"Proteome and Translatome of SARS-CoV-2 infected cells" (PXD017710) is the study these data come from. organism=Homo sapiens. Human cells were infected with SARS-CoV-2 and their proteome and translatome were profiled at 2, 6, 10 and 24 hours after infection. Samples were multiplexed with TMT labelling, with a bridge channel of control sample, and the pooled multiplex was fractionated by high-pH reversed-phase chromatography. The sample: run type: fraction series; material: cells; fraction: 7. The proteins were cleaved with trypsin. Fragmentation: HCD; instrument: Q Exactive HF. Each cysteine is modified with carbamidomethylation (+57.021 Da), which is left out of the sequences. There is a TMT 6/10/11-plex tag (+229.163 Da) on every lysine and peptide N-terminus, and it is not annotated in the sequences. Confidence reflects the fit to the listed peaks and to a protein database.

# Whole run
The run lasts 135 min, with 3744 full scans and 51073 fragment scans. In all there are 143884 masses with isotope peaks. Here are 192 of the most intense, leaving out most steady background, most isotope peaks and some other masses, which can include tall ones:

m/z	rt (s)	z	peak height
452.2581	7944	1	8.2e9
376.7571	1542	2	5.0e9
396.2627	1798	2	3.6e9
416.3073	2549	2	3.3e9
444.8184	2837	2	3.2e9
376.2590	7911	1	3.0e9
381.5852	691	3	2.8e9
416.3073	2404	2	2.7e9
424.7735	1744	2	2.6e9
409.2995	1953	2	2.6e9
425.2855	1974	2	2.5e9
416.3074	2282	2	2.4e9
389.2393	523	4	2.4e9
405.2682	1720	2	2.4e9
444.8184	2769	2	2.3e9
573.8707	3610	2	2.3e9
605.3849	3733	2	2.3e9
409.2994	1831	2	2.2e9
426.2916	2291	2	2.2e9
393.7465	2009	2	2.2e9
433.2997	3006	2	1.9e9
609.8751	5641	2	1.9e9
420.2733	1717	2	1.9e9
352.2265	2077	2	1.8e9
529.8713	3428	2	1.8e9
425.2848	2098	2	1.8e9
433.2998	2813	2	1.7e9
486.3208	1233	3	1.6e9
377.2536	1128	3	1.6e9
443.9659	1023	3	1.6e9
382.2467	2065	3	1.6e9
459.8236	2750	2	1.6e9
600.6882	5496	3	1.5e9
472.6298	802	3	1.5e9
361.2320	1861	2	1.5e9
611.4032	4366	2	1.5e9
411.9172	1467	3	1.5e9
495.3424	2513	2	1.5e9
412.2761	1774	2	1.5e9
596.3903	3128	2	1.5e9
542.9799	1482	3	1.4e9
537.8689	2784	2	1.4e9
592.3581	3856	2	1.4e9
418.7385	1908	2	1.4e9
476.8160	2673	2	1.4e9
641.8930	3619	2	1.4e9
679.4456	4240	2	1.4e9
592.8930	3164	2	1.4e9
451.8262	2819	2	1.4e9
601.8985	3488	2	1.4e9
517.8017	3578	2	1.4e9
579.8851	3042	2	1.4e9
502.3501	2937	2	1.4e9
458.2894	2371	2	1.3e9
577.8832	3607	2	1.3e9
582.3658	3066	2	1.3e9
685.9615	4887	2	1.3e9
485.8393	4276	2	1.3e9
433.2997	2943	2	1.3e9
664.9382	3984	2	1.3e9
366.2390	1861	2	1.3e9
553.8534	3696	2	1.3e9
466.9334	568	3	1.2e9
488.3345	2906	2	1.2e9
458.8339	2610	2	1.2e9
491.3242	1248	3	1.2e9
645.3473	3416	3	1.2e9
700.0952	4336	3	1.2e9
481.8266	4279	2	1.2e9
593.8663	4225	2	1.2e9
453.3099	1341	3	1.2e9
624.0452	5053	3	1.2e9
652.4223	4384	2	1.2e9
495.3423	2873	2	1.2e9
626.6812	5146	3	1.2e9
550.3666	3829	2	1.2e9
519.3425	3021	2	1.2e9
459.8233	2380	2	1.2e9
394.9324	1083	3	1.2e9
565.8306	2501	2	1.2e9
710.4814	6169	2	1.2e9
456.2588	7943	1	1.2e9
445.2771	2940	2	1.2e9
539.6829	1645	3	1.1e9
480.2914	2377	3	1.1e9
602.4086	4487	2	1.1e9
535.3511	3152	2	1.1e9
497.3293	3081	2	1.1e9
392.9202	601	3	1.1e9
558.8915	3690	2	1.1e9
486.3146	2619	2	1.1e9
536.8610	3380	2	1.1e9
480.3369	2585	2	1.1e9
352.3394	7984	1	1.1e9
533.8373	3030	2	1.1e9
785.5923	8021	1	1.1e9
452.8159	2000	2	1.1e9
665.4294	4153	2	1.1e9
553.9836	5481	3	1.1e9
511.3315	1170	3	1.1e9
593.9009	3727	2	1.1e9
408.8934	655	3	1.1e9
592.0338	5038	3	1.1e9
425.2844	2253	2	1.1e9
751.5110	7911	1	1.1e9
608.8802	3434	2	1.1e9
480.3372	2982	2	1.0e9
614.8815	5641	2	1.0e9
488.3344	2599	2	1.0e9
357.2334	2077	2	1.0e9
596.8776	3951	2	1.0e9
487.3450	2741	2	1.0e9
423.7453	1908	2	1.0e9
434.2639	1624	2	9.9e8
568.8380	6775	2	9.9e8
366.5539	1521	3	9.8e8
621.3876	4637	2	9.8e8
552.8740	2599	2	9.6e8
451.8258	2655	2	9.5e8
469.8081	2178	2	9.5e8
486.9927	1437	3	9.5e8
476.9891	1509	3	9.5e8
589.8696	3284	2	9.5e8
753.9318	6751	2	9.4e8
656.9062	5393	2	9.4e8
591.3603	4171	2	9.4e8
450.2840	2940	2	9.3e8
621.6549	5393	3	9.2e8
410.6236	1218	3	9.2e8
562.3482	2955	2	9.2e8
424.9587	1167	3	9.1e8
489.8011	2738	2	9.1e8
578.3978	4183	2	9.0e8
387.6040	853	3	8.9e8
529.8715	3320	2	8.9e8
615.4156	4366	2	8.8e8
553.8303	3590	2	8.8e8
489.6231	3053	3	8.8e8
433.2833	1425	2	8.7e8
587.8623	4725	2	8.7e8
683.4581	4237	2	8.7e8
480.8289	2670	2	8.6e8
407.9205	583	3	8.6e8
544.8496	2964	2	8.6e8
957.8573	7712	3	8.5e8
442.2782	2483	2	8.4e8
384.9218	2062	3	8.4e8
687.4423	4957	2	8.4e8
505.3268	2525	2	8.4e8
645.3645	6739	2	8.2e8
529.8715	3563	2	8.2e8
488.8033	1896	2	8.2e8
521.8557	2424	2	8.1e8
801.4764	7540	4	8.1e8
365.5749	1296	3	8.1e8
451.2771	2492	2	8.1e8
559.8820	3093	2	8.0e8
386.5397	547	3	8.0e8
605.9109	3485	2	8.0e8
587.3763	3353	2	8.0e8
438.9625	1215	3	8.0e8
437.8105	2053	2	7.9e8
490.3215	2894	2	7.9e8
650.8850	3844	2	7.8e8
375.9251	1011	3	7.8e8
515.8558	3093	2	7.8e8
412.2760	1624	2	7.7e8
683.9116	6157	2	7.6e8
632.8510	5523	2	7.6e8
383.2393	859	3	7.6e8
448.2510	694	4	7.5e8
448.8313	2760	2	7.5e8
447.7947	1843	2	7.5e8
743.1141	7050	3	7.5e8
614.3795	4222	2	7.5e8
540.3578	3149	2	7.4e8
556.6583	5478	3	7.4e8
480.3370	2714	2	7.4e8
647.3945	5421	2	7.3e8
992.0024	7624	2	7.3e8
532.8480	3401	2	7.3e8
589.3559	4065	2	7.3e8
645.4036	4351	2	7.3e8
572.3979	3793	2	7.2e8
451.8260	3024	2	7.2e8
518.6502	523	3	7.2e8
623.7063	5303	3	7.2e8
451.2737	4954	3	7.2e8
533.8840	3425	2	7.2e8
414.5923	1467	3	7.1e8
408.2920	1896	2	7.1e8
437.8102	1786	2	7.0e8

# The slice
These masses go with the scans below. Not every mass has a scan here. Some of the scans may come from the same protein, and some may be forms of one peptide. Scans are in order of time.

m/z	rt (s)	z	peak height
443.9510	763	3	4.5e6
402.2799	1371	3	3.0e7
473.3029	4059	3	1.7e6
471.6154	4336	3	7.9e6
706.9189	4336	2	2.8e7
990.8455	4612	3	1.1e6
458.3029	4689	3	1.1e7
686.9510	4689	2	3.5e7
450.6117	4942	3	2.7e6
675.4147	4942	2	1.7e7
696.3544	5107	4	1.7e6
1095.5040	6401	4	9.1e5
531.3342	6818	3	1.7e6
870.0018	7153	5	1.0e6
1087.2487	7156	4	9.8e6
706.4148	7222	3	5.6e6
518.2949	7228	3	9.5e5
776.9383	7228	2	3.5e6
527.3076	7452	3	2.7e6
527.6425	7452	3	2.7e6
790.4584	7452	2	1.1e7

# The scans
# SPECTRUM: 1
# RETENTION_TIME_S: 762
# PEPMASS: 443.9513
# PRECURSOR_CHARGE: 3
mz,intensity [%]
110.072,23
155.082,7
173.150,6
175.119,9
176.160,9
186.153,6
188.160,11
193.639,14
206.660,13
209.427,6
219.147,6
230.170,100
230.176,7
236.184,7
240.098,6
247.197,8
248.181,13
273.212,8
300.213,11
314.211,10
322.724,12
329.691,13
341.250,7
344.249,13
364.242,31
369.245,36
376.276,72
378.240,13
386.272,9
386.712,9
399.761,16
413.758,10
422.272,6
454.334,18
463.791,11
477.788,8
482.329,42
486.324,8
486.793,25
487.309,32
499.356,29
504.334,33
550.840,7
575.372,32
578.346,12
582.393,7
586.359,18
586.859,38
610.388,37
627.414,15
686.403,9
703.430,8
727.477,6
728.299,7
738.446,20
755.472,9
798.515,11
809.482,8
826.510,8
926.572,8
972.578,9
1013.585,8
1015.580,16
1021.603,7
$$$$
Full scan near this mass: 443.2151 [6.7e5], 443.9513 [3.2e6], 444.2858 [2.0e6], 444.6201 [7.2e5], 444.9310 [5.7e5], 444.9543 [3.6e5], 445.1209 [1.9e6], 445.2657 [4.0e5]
Rank 1: RLQQAQK
Match confidence: very strong, 99%
From: Hexokinase HKDC1 (HKDC1, Q2TB90) (or a close relative)
Fragment ions: 193.639 is b1²⁺ | 230.170 is whole tag | 314.211 is b3²⁺ | 376.276 is y1 | 378.240 is b4²⁺ | 386.272 is b1 | 413.758 is b5²⁺ | 477.788 is b6²⁺ | 482.329 is b2-NH3 | 486.324 is y2-H2O | 487.309 is y2-NH3 | 499.356 is b2 | 504.334 is y2 | 575.372 is y3 | 610.388 is b3-NH3 | 627.414 is b3 | 686.403 is y4-NH3 | 703.430 is y4 | 727.477 is a4 | 738.446 is b4-NH3 | 755.472 is b4 | 798.515 is a5 | 809.482 is b5-NH3 | 826.510 is b5

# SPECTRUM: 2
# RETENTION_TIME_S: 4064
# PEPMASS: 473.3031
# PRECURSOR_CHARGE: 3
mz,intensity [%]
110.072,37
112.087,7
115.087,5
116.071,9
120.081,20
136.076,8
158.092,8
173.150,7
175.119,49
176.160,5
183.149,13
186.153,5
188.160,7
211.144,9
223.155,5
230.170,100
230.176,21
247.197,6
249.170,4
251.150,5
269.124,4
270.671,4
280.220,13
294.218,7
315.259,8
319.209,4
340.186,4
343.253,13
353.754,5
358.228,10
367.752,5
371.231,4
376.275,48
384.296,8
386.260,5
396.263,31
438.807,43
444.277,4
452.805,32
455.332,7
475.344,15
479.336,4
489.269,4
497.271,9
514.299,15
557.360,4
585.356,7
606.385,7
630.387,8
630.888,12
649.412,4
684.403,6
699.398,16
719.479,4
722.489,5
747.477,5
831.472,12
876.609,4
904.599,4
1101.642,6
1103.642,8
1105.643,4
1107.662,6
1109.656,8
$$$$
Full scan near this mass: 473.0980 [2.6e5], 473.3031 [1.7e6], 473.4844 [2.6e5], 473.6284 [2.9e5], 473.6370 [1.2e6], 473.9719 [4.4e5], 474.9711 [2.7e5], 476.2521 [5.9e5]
Rank 1: KFGLPLER
Match confidence: very strong, 99%
From: Chromodomain-helicase-DNA-binding protein 2 (CHD2, O14647)
Fragment ions: 112.087 is immonium R-NH3 | 120.081 is immonium F | 158.092 is y1-NH3 | 175.119 is y1 | 230.170 is whole tag | 294.218 is b1²⁺ | 340.186 is internal-PLE | 367.752 is b2²⁺ | 396.263 is b3²⁺ | 452.805 is b4²⁺ | 497.271 is y4-NH3 | 514.299 is y4 | 684.403 is y6 | 831.472 is y7 | 876.609 is a4 | 904.599 is b4

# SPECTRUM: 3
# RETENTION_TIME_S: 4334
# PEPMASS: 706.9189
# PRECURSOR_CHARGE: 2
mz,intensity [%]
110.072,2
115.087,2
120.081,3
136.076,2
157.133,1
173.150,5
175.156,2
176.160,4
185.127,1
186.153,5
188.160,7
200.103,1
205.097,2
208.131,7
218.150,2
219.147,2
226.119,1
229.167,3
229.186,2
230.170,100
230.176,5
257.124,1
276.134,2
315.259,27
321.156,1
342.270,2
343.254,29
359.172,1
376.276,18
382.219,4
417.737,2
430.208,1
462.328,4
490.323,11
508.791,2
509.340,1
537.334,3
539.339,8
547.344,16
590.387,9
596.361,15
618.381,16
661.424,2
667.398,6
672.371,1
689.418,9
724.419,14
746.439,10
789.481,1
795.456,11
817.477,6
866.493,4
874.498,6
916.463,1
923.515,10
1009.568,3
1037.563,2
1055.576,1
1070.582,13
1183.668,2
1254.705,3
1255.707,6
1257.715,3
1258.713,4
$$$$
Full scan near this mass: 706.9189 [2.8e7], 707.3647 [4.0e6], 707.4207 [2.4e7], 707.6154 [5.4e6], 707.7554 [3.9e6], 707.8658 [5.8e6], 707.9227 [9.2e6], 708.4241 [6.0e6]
Rank 1: IFGAAGAGYK
Match confidence: very strong, 99%
From: Inositol polyphosphate 1-phosphatase (INPP1, P49441)
Fragment ions: 120.081 is immonium F | 136.076 is immonium Y | 200.103 is internal-GAA | 205.097 is internal-FG | 230.170 is whole tag | 257.124 is internal-GAAG | 276.134 is internal-FGA | 315.259 is a1 | 343.254 is b1 | 376.276 is y1 | 462.328 is a2 | 490.323 is b2 | 539.339 is y2 | 547.344 is b3 | 590.387 is a4 | 596.361 is y3 | 618.381 is b4 | 661.424 is a5 | 667.398 is y4 | 689.418 is b5 | 724.419 is y5 | 746.439 is b6 | 789.481 is a7 | 795.456 is y6 | 817.477 is b7 | 866.493 is y7 | 874.498 is b8 | 923.515 is y8 | 1009.568 is a9 | 1037.563 is b9 | 1070.582 is y9

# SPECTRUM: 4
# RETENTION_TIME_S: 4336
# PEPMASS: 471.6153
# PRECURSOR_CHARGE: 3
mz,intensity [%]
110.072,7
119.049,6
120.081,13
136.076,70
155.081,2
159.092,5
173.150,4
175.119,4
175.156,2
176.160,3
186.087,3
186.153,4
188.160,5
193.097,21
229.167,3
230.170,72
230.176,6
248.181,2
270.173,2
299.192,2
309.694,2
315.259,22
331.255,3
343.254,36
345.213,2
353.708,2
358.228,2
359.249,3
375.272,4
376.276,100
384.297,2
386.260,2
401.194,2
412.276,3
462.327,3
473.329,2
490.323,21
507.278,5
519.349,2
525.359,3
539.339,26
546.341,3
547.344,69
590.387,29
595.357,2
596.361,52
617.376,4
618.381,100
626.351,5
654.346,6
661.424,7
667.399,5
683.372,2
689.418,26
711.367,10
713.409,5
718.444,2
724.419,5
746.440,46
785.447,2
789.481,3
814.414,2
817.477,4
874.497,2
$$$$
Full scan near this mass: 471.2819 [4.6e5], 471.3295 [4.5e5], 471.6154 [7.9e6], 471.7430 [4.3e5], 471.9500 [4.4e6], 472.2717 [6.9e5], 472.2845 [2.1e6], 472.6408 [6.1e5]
Same neutral mass as scan 3, in a different charge state and at about the same time. Shared peaks include that scan's b6, b7, b8, y1, y2, y3, y4 and y5.
Rank 1: IFGAAGAGYK
Match confidence: very strong, 99%
From: Inositol polyphosphate 1-phosphatase (INPP1, P49441)
Fragment ions: 120.081 is immonium F | 136.076 is immonium Y | 186.087 is internal-GAG | 230.170 is whole tag | 270.173 is y2²⁺ | 315.259 is a1 | 343.254 is b1 | 359.249 is y1-NH3 | 376.276 is y1 | 462.327 is a2 | 490.323 is b2 | 519.349 is a3 | 539.339 is y2 | 547.344 is b3 | 590.387 is a4 | 596.361 is y3 | 618.381 is b4 | 661.424 is a5 | 667.399 is y4 | 689.418 is b5 | 718.444 is a6 | 724.419 is y5 | 746.440 is b6 | 789.481 is a7 | 817.477 is b7 | 874.497 is b8

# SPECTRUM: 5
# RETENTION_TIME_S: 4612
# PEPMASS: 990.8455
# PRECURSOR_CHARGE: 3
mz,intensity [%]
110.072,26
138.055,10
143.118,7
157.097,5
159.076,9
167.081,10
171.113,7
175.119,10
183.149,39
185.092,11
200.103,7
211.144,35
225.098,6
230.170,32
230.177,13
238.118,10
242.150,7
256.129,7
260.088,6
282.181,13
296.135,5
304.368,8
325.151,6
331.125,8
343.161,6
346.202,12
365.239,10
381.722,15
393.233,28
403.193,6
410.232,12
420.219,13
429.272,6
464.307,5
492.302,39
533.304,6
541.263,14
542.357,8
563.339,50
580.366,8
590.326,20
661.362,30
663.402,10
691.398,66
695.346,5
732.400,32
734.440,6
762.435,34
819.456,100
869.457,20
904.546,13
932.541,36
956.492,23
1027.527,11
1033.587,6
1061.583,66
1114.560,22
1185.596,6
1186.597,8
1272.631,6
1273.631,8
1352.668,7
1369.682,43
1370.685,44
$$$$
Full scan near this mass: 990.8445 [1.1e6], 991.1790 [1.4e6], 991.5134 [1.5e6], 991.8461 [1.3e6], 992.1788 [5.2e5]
Rank 1: YVAQAGLEPLASGDPSASASHAAGITGSR
Match confidence: very strong, 99%
From: Ubiquitin carboxyl-terminal hydrolase 19 (USP19, O94966)
Fragment ions: 110.072 is immonium H | 143.118 is internal-VA-CO | 157.097 is internal-PS-CO | 159.076 is internal-AS | 167.081 is internal-PS-H2O | 171.113 is internal-VA | 175.119 is y1 | 183.149 is internal-PL-CO | 185.092 is internal-PS | 200.103 is internal-AQ | 211.144 is internal-PL | 225.098 is internal-SH | 230.170 is whole tag | 238.118 is internal-PSA-H2O | 242.150 is internal-AGL | 256.129 is internal-PSA | 260.088 is internal-SGD | 282.181 is internal-PLA | 296.135 is internal-ASH | 331.125 is internal-ASGD | 343.161 is internal-PSAS | 365.239 is a1 | 393.233 is b1 | 403.193 is y4-NH3 | 420.219 is y4 | 464.307 is a2 | 492.302 is b2 | 533.304 is y5 | 541.263 is internal-PLASGD | 563.339 is b3 | 590.326 is y6 | 661.362 is y7 | 663.402 is a4 | 691.398 is b4 | 732.400 is y8 | 734.440 is a5 | 762.435 is b5 | 819.456 is b6 | 869.457 is y9 | 904.546 is a7 | 932.541 is b7 | 956.492 is y10 | 1027.527 is y11 | 1033.587 is a8 | 1061.583 is b8 | 1114.560 is y12 | 1185.596 is y13 | 1186.597 is y13 isotope | 1272.631 is y14 | 1273.631 is y14 isotope | 1369.682 is y15 | 1370.685 is y15 isotope

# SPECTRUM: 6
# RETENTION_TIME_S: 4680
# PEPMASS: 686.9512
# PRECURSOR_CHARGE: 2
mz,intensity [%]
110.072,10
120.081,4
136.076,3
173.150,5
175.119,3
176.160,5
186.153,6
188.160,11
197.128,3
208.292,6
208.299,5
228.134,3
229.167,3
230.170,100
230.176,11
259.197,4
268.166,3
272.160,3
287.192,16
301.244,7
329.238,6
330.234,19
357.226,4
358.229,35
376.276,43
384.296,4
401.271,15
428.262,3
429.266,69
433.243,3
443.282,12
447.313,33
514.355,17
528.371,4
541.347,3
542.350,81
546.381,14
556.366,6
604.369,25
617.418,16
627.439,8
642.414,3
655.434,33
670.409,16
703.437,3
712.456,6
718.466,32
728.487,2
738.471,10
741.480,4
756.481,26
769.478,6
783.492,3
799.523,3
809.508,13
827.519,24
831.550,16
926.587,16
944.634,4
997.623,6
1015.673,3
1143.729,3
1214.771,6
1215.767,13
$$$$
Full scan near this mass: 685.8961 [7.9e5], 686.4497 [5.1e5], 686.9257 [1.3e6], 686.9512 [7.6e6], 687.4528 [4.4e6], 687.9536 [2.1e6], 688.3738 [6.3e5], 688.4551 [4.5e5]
Rank 1: GAALITAVAK
Match confidence: very strong, 99%
From: Hexokinase HKDC1 (HKDC1, Q2TB90)
Fragment ions: 230.170 is whole tag | 259.197 is a1 | 272.160 is internal-TAV | 287.192 is b1 | 330.234 is a2 | 358.229 is b2 | 376.276 is y1 | 401.271 is a3 | 429.266 is b3 | 447.313 is y2 | 514.355 is a4 | 528.371 is y3-H2O | 542.350 is b4 | 546.381 is y3 | 617.418 is y4 | 627.439 is a5 | 655.434 is b5 | 718.466 is y5 | 728.487 is a6 | 738.471 is b6-H2O | 756.481 is b6 | 799.523 is a7 | 809.508 is b7-H2O | 827.519 is b7 | 831.550 is y6 | 926.587 is b8 | 944.634 is y7 | 997.623 is b9 | 1015.673 is y8

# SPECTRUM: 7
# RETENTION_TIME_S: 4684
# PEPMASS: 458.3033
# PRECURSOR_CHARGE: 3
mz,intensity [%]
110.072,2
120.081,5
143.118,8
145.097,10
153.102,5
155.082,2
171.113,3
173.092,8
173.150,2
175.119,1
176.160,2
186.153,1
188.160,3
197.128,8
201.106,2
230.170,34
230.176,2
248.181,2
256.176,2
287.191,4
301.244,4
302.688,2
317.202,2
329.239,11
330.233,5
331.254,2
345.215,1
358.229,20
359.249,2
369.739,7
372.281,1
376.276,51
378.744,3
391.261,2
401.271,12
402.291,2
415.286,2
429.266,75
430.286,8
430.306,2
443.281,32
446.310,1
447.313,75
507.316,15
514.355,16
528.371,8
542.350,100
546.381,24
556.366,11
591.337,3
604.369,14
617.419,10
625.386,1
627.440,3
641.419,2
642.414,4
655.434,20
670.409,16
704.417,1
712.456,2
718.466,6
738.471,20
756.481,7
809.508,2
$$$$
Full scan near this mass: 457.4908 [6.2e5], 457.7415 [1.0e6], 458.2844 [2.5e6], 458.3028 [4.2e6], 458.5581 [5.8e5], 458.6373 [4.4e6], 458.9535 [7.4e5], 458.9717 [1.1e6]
The same neutral mass as scan 6, in a different charge state and at about the same time. Shared peaks include scan 6's b4, b5, b6, y1, y2, y3, y4 and y5.
Rank 1: GAALITAVAK
Match confidence: very strong, 99%
From: Hexokinase HKDC1 (HKDC1, Q2TB90)
Fragment ions: 143.118 is internal-AV-CO | 145.097 is internal-TA-CO | 155.082 is internal-TA-H2O | 171.113 is internal-AV | 173.092 is internal-TA | 230.170 is whole tag | 287.191 is b1 | 330.233 is a2 | 358.229 is b2 | 359.249 is y1-NH3 | 376.276 is y1 | 401.271 is a3 | 429.266 is b3 | 430.286 is y2-NH3 | 447.313 is y2 | 514.355 is a4 | 528.371 is y3-H2O | 542.350 is b4 | 546.381 is y3 | 617.419 is y4 | 627.440 is a5 | 655.434 is b5 | 718.466 is y5 | 738.471 is b6-H2O | 756.481 is b6 | 809.508 is b7-H2O

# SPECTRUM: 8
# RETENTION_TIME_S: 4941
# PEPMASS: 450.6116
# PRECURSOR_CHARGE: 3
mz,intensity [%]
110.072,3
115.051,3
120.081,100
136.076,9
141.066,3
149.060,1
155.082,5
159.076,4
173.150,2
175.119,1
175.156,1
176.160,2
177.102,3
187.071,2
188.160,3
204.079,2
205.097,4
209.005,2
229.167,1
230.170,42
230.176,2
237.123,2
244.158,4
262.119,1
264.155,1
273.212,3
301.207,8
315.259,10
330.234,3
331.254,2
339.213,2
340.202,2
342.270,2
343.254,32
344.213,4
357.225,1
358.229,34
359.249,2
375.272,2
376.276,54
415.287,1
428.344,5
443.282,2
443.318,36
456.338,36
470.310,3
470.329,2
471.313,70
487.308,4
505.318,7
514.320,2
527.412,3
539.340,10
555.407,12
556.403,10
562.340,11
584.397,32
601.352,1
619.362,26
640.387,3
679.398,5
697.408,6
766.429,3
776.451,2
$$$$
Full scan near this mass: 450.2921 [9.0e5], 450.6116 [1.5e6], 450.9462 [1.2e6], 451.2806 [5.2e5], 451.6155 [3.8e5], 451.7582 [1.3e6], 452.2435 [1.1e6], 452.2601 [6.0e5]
Rank 1: AGLLFGGEK
Match confidence: very strong, 99%
From: Hexokinase HKDC1 (HKDC1, Q2TB90)
Fragment ions: 115.051 is internal-GG | 120.081 is immonium F | 159.076 is internal-GE-CO | 177.102 is internal-FG-CO | 187.071 is internal-GE | 205.097 is internal-FG | 230.170 is whole tag | 244.158 is y2-H2O²⁺ | 262.119 is internal-FGG | 273.212 is a1 | 301.207 is b1 | 330.234 is a2 | 358.229 is b2 | 359.249 is y1-NH3 | 376.276 is y1 | 443.318 is a3 | 471.313 is b3 | 487.308 is y2-H2O | 505.318 is y2 | 556.403 is a4 | 562.340 is y3 | 584.397 is b4 | 601.352 is y4-H2O | 619.362 is y4 | 766.429 is y5

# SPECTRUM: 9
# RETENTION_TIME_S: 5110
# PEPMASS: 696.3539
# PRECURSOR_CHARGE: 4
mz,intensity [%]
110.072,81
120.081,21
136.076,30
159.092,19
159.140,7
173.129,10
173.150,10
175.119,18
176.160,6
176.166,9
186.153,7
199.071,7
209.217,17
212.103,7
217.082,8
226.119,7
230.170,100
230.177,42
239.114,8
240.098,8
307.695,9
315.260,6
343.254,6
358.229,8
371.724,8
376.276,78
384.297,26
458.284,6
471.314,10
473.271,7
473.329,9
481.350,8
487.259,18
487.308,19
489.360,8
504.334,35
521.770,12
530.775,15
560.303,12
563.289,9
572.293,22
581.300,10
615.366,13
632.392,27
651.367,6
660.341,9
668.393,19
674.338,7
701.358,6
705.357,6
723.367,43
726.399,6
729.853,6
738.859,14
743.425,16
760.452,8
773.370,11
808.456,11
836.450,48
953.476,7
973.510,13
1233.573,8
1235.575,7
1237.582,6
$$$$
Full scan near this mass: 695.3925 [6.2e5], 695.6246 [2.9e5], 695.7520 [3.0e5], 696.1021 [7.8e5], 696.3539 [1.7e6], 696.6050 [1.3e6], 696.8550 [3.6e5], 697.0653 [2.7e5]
Rank 1: GWSYIHSTWESEESLQQQK selected as M+1
Match confidence: very strong, 99%
From: Chromodomain-helicase-DNA-binding protein 2 (CHD2, O14647)
Fragment ions: 110.072 is immonium H | 136.076 is immonium Y | 159.092 is immonium W | 199.071 is internal-ES-H2O | 217.082 is internal-ES | 230.170 is whole tag | 376.276 is y1 | 473.271 is b2 | 487.259 is b6²⁺ | 487.308 is y2-NH3 | 504.334 is y2 | 521.770 is b7-H2O²⁺ | 530.775 is b7²⁺ | 560.303 is b3 | 572.293 is b8-H2O²⁺ | 581.300 is b8²⁺ | 615.366 is y3-NH3 | 632.392 is y3 | 674.338 is b9²⁺ | 705.357 is b4-H2O | 723.367 is b4 | 729.853 is b10-H2O²⁺ | 738.859 is b10²⁺ | 743.425 is y4-NH3 | 760.452 is y4 | 773.370 is b11-H2O²⁺ | 808.456 is a5 | 836.450 is b5 | 973.510 is b6

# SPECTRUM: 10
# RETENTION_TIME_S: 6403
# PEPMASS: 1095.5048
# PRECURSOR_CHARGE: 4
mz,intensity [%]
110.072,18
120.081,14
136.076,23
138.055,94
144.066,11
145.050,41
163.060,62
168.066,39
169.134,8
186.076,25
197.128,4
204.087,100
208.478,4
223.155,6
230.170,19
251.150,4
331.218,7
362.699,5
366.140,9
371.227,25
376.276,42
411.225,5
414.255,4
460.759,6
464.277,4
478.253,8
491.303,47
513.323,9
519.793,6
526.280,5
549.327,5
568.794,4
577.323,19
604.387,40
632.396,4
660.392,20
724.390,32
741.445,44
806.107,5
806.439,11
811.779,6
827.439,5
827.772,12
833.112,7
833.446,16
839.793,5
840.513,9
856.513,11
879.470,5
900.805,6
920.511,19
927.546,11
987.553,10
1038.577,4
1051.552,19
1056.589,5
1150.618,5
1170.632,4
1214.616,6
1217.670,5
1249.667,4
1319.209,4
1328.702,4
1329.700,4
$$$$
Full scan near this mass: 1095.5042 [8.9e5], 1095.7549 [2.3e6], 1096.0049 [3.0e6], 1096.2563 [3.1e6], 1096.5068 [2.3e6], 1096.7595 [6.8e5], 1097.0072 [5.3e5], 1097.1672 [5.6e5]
Rank 1: TM[Oxidation]VFPVMYLNESVHIDK plus an N-glycan near 1882 Da; its composition is open
Match confidence: strong, 90%
From: Lysosome membrane protein 2 (SCARB2, Q14108)
Fragment ions: 110.072 is immonium H | 120.081 is immonium F | 136.076 is immonium Y | 138.055 is oxonium HexNAc fragment | 144.066 is oxonium HexNAc fragment | 168.066 is oxonium HexNAc-2H2O | 169.134 is internal-PV-CO | 186.076 is oxonium HexNAc-H2O | 197.128 is internal-PV | 204.087 is oxonium HexNAc | 223.155 is internal-HI-CO | 230.170 is whole tag | 251.150 is internal-HI | 331.218 is b1 | 366.140 is oxonium HexHexNAc | 371.227 is y4²⁺ | 376.276 is y1 | 414.255 is b2-CH4SO | 464.277 is y6²⁺ | 478.253 is b2 | 491.303 is y2 | 513.323 is b3-CH4SO | 519.793 is y7-H2O²⁺ | 549.327 is a3 | 577.323 is b3 | 604.387 is y3 | 660.392 is b4-CH4SO | 724.390 is b4 | 741.445 is y4 | 833.112 is Y0³⁺ | 833.446 is Y0³⁺ isotope | 840.513 is y5 | 856.513 is b6-CH4SO | 900.805 is Y1³⁺ | 920.511 is b6 | 927.546 is y6 | 987.553 is b7-CH4SO | 1038.577 is y7-H2O | 1051.552 is b7 | 1056.589 is y7 | 1150.618 is b8-CH4SO | 1170.632 is y8 | 1214.616 is b8

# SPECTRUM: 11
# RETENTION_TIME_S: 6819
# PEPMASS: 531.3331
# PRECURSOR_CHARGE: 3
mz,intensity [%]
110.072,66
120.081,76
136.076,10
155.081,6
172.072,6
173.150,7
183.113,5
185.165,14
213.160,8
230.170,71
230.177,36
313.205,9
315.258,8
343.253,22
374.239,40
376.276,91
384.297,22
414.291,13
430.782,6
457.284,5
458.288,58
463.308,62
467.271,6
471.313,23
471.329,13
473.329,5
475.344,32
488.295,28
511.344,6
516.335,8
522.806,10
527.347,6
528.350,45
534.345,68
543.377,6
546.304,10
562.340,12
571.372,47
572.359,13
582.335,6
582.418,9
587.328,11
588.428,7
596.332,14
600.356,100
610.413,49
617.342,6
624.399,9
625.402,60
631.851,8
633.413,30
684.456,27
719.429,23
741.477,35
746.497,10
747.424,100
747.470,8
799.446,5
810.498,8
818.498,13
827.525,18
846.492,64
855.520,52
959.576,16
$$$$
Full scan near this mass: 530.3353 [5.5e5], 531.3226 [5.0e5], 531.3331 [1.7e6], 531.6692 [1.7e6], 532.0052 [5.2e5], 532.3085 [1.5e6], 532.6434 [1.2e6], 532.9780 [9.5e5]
Rank 1: LQEFVLVASK
Match confidence: very strong, 99%
From: Ubiquitin carboxyl-terminal hydrolase 19 (USP19, O94966)
Fragment ions: 120.081 is immonium F | 185.165 is internal-VL-CO | 213.160 is internal-VL | 230.170 is whole tag | 315.258 is a1 | 343.253 is b1 | 376.276 is y1 | 463.308 is y2 | 471.313 is b2 | 516.335 is y3-H2O | 534.345 is y3 | 572.359 is a3 | 600.356 is b3 | 633.413 is y4 | 719.429 is a4 | 746.497 is y5 | 747.424 is b4 | 818.498 is a5 | 846.492 is b5 | 959.576 is b6

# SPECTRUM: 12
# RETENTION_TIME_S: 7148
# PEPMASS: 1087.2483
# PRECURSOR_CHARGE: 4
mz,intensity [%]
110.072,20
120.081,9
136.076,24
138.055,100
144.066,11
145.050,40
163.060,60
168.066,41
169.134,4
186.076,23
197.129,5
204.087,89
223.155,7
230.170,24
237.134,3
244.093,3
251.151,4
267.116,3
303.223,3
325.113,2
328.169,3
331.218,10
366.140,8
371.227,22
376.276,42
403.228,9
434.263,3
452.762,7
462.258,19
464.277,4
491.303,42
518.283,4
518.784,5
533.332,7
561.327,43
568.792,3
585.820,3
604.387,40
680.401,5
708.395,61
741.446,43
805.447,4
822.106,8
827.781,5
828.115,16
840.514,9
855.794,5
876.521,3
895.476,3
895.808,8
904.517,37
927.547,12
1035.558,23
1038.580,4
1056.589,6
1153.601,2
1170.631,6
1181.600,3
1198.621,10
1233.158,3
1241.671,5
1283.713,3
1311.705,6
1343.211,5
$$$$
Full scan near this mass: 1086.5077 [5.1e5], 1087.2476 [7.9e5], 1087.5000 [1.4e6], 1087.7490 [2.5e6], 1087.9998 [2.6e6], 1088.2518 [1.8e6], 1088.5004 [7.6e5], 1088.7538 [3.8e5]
Rank 1: TMVFPVMYLN[Glycan:HexNAc2Hex9]ESVHIDK
Match confidence: strong, 90%
From: Lysosome membrane protein 2 (SCARB2, Q14108)
Fragment ions: 110.072 is immonium H | 120.081 is immonium F | 136.076 is immonium Y | 138.055 is oxonium HexNAc fragment | 144.066 is oxonium HexNAc fragment | 168.066 is oxonium HexNAc-2H2O | 169.134 is internal-PV-CO | 186.076 is oxonium HexNAc-H2O | 197.129 is internal-PV | 204.087 is oxonium HexNAc | 223.155 is internal-HI-CO | 230.170 is whole tag | 237.134 is internal-VH | 244.093 is internal-NE | 251.151 is internal-HI | 303.223 is a1 | 328.169 is internal-PVM | 331.218 is b1 | 366.140 is oxonium HexHexNAc | 371.227 is y4²⁺ | 376.276 is y1 | 434.263 is a2 | 462.258 is b2 | 464.277 is y6²⁺ | 491.303 is y2 | 533.332 is a3 | 561.327 is b3 | 585.820 is y8²⁺ | 604.387 is y3 | 680.401 is a4 | 708.395 is b4 | 741.446 is y4 | 805.447 is b5 | 827.781 is Y0³⁺ | 840.514 is y5 | 876.521 is a6 | 895.476 is Y1³⁺ | 895.808 is Y1³⁺ isotope | 904.517 is b6 | 927.547 is y6 | 1035.558 is b7 | 1038.580 is y7-H2O | 1056.589 is y7 | 1153.601 is y8-NH3 | 1170.631 is y8 | 1198.621 is b8 | 1283.713 is y9 | 1311.705 is b9

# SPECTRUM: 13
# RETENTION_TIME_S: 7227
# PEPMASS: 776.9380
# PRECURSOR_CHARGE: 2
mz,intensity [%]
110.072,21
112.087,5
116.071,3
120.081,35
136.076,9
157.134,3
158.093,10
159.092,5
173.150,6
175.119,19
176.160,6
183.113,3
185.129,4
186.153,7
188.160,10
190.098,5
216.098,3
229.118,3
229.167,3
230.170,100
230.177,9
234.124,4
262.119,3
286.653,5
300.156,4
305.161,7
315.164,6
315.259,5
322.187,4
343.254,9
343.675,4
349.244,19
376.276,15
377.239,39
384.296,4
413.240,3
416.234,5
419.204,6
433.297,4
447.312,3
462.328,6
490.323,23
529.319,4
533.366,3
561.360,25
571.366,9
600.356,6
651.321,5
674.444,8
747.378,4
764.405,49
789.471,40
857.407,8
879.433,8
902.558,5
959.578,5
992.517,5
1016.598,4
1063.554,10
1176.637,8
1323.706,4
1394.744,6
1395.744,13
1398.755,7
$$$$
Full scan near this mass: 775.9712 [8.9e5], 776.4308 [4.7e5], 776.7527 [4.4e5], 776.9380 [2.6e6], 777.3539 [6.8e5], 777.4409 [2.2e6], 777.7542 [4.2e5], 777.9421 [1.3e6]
Rank 1: FLALDLGGTNFR
Match confidence: very strong, 99%
From: Hexokinase HKDC1 (HKDC1, Q2TB90) (or a close relative)
Fragment ions: 112.087 is immonium R-NH3 | 120.081 is immonium F | 157.134 is internal-LA-CO | 158.093 is y1-NH3 | 175.119 is y1 | 185.129 is internal-LA | 216.098 is internal-TN | 229.118 is internal-LD | 230.170 is whole tag | 234.124 is internal-NF-CO | 262.119 is internal-NF | 300.156 is internal-ALD | 305.161 is y2-NH3 | 322.187 is y2 | 349.244 is a1 | 377.239 is b1 | 413.240 is internal-LALD | 419.204 is y3-NH3 | 462.328 is a2 | 490.323 is b2 | 533.366 is a3 | 561.360 is b3 | 651.321 is y6 | 674.444 is b4 | 747.378 is y7-NH3 | 764.405 is y7 | 789.471 is b5 | 879.433 is y8 | 902.558 is b6 | 959.578 is b7 | 992.517 is y9 | 1016.598 is b8 | 1063.554 is y10 | 1176.637 is y11

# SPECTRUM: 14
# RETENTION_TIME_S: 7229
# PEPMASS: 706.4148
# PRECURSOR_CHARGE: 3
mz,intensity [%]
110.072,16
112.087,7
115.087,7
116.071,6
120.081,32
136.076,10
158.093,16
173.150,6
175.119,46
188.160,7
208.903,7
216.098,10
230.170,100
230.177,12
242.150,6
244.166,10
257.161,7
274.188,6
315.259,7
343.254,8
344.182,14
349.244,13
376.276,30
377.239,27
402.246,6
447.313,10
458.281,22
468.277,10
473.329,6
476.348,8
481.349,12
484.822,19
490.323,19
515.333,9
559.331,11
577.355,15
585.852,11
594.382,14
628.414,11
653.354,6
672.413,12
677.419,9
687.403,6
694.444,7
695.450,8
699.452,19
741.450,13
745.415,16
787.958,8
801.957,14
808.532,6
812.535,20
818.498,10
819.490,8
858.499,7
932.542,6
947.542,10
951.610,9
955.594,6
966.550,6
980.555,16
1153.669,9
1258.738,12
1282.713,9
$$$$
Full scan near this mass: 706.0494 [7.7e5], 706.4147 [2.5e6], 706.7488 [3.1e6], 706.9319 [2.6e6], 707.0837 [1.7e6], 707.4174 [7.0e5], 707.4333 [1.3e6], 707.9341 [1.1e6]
Rank 1: FLSQIESDRLALLQVR
Match confidence: very strong, 99%
From: Hexokinase HKDC1 (HKDC1, Q2TB90) (or a close relative)
Fragment ions: 112.087 is immonium R-NH3 | 120.081 is immonium F | 158.093 is y1-NH3 | 175.119 is y1 | 216.098 is internal-SQ | 230.170 is whole tag | 242.150 is internal-QI | 257.161 is y2-NH3 | 274.188 is y2 | 349.244 is a1 | 377.239 is b1 | 402.246 is y3 | 484.822 is y8²⁺ | 490.323 is b2 | 515.333 is y4 | 577.355 is b3 | 585.852 is y10²⁺ | 628.414 is y5 | 653.354 is b9²⁺ | 687.403 is b4-H2O | 699.452 is y6 | 745.415 is b11²⁺ | 801.957 is b12²⁺ | 812.535 is y7 | 818.498 is b5 | 858.499 is b13²⁺ | 947.542 is b6 | 951.610 is y8-NH3 | 1153.669 is y10-NH3 | 1282.713 is y11-NH3
Probable co-eluting peptide: LDTIFFAK, charge 2, m/z 706.93; its peaks: 376.276 is y1 | 447.313 is y2 | 458.281 is b2 | 559.331 is b3 | 594.382 is y3 | 672.413 is b4 | 741.450 is y4 | 966.550 is b6

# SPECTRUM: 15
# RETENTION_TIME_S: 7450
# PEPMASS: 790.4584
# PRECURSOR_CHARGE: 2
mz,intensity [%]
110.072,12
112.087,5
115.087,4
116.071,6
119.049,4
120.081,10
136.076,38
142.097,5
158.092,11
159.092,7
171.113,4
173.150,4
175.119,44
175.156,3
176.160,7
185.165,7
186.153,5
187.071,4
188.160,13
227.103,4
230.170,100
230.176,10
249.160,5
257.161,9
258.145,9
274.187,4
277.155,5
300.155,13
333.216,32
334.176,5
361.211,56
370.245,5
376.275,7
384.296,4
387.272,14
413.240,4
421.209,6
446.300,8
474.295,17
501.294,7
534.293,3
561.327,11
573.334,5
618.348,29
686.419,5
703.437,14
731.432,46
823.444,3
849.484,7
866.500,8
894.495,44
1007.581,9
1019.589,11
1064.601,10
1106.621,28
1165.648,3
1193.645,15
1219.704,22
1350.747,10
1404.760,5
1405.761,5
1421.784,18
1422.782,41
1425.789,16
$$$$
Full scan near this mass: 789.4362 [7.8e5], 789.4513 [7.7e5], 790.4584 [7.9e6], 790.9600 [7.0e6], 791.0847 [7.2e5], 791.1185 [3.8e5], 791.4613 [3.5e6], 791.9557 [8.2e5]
Rank 1: MISGLYLGELVR
Match confidence: very strong, 99%
From: Hexokinase HKDC1 (HKDC1, Q2TB90)
Fragment ions: 112.087 is immonium R-NH3 | 136.076 is immonium Y | 158.092 is y1-NH3 | 171.113 is internal-GL | 175.119 is y1 | 187.071 is internal-GE | 230.170 is whole tag | 249.160 is internal-LY-CO | 257.161 is y2-NH3 | 258.145 is internal-ISG | 274.187 is y2 | 277.155 is internal-LY | 300.155 is internal-LGE | 333.216 is a1 | 334.176 is internal-GLY | 361.211 is b1 | 370.245 is y3-NH3 | 387.272 is y3 | 413.240 is internal-LGEL | 421.209 is internal-SGLY | 446.300 is a2 | 474.295 is b2 | 501.294 is y9-H2O²⁺ | 561.327 is b3 | 573.334 is y5 | 618.348 is b4 | 686.419 is y6 | 703.437 is a5 | 731.432 is b5 | 849.484 is y7 | 866.500 is a6 | 894.495 is b6 | 1007.581 is b7 | 1019.589 is y9 | 1064.601 is b8 | 1106.621 is y10 | 1165.648 is a9 | 1193.645 is b9 | 1219.704 is y11

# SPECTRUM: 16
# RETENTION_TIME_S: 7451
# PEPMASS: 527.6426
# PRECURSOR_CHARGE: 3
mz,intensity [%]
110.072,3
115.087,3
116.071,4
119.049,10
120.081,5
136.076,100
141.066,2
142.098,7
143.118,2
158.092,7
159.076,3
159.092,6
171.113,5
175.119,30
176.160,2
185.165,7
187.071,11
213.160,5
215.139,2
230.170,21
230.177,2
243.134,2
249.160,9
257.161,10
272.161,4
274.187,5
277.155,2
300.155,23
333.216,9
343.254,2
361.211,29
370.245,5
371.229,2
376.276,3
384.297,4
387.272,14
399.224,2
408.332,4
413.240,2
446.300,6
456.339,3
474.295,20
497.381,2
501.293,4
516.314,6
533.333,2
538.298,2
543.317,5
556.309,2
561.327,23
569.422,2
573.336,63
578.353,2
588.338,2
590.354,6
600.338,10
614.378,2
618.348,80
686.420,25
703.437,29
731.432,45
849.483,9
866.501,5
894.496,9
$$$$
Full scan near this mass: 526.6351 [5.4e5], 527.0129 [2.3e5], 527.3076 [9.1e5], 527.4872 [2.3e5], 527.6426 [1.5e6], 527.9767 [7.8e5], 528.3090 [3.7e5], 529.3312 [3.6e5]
Rank 1: MISGLYLGELVR selected as M+1
Match confidence: very strong, 99%
From: Hexokinase HKDC1 (HKDC1, Q2TB90)
Fragment ions: 136.076 is immonium Y | 143.118 is internal-GL-CO | 158.092 is y1-NH3 | 159.076 is internal-GE-CO | 171.113 is internal-GL | 175.119 is y1 | 185.165 is internal-LV-CO | 187.071 is internal-GE | 213.160 is internal-LV | 215.139 is internal-EL-CO | 230.170 is whole tag | 243.134 is internal-EL | 249.160 is internal-LY-CO | 257.161 is y2-NH3 | 274.187 is y2 | 277.155 is internal-LY | 300.155 is internal-LGE | 333.216 is a1 | 361.211 is b1 | 370.245 is y3-NH3 | 371.229 is internal-ISGL | 387.272 is y3 | 399.224 is internal-GELV | 413.240 is internal-LGEL | 446.300 is a2 | 474.295 is b2 | 501.293 is y9-H2O²⁺ | 516.314 is y4 | 533.333 is a3 | 543.317 is b3-H2O | 556.309 is y5-NH3 | 561.327 is b3 | 573.336 is y5 | 590.354 is a4 | 600.338 is b4-H2O | 618.348 is b4 | 686.420 is y6 | 703.437 is a5 | 731.432 is b5 | 849.483 is y7 | 866.501 is a6 | 894.496 is b6

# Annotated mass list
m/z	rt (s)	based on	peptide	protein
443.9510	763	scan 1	RLQQAQK	HKDC1 (or a close relative)
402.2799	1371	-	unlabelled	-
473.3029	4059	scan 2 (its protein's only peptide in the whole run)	KFGLPLER	CHD2 (rests on one peptide)
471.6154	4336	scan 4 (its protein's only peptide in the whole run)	IFGAAGAGYK	INPP1 (rests on one peptide)
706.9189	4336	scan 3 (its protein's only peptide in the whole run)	IFGAAGAGYK	INPP1 (rests on one peptide)
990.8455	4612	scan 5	YVAQAGLEPLASGDPSASASHAAGITGSR	USP19
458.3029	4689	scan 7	GAALITAVAK	HKDC1
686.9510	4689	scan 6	GAALITAVAK	HKDC1
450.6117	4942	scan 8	AGLLFGGEK	HKDC1
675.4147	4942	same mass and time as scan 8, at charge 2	AGLLFGGEK	HKDC1
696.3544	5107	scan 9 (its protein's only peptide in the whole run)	GWSYIHSTWESEESLQQQK selected as M+1	CHD2 (rests on one peptide)
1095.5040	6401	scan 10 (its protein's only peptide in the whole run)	TM[Oxidation]VFPVMYLNESVHIDK plus an N-glycan near 1882 Da; its composition is open	SCARB2 (rests on one peptide)
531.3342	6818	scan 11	LQEFVLVASK	USP19
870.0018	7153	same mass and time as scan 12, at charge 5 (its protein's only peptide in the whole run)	TMVFPVMYLN[Glycan:HexNAc2Hex9]ESVHIDK	SCARB2 (rests on one peptide)
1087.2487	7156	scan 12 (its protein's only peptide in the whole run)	TMVFPVMYLN[Glycan:HexNAc2Hex9]ESVHIDK	SCARB2 (rests on one peptide)
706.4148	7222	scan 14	FLSQIESDRLALLQVR	HKDC1 (or a close relative)
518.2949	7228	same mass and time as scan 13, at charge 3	FLALDLGGTNFR	HKDC1 (or a close relative)
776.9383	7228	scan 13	FLALDLGGTNFR	HKDC1 (or a close relative)
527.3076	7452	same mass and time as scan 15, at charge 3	MISGLYLGELVR	HKDC1
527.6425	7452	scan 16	MISGLYLGELVR selected as M+1	HKDC1
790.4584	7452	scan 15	MISGLYLGELVR	HKDC1

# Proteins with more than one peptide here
- Scans 1, 6, 7, 8, 13, 14, 15 and 16: 6 peptides of Hexokinase HKDC1 (HKDC1, Q2TB90). These scans cover residues 296-307, 316-324, 528-539, 785-800 and 899-915 of its 917 residues. 3 of the peptides could also come from a close relative.
- Scans 2 and 9: 2 peptides of Chromodomain-helicase-DNA-binding protein 2 (CHD2, O14647). These scans cover residues 313-331 and 1145-1152 of its 1828 residues.
- Scans 5 and 11: 2 peptides of Ubiquitin carboxyl-terminal hydrolase 19 (USP19, O94966). These scans cover residues 47-75 and 1029-1038 of its 1318 residues.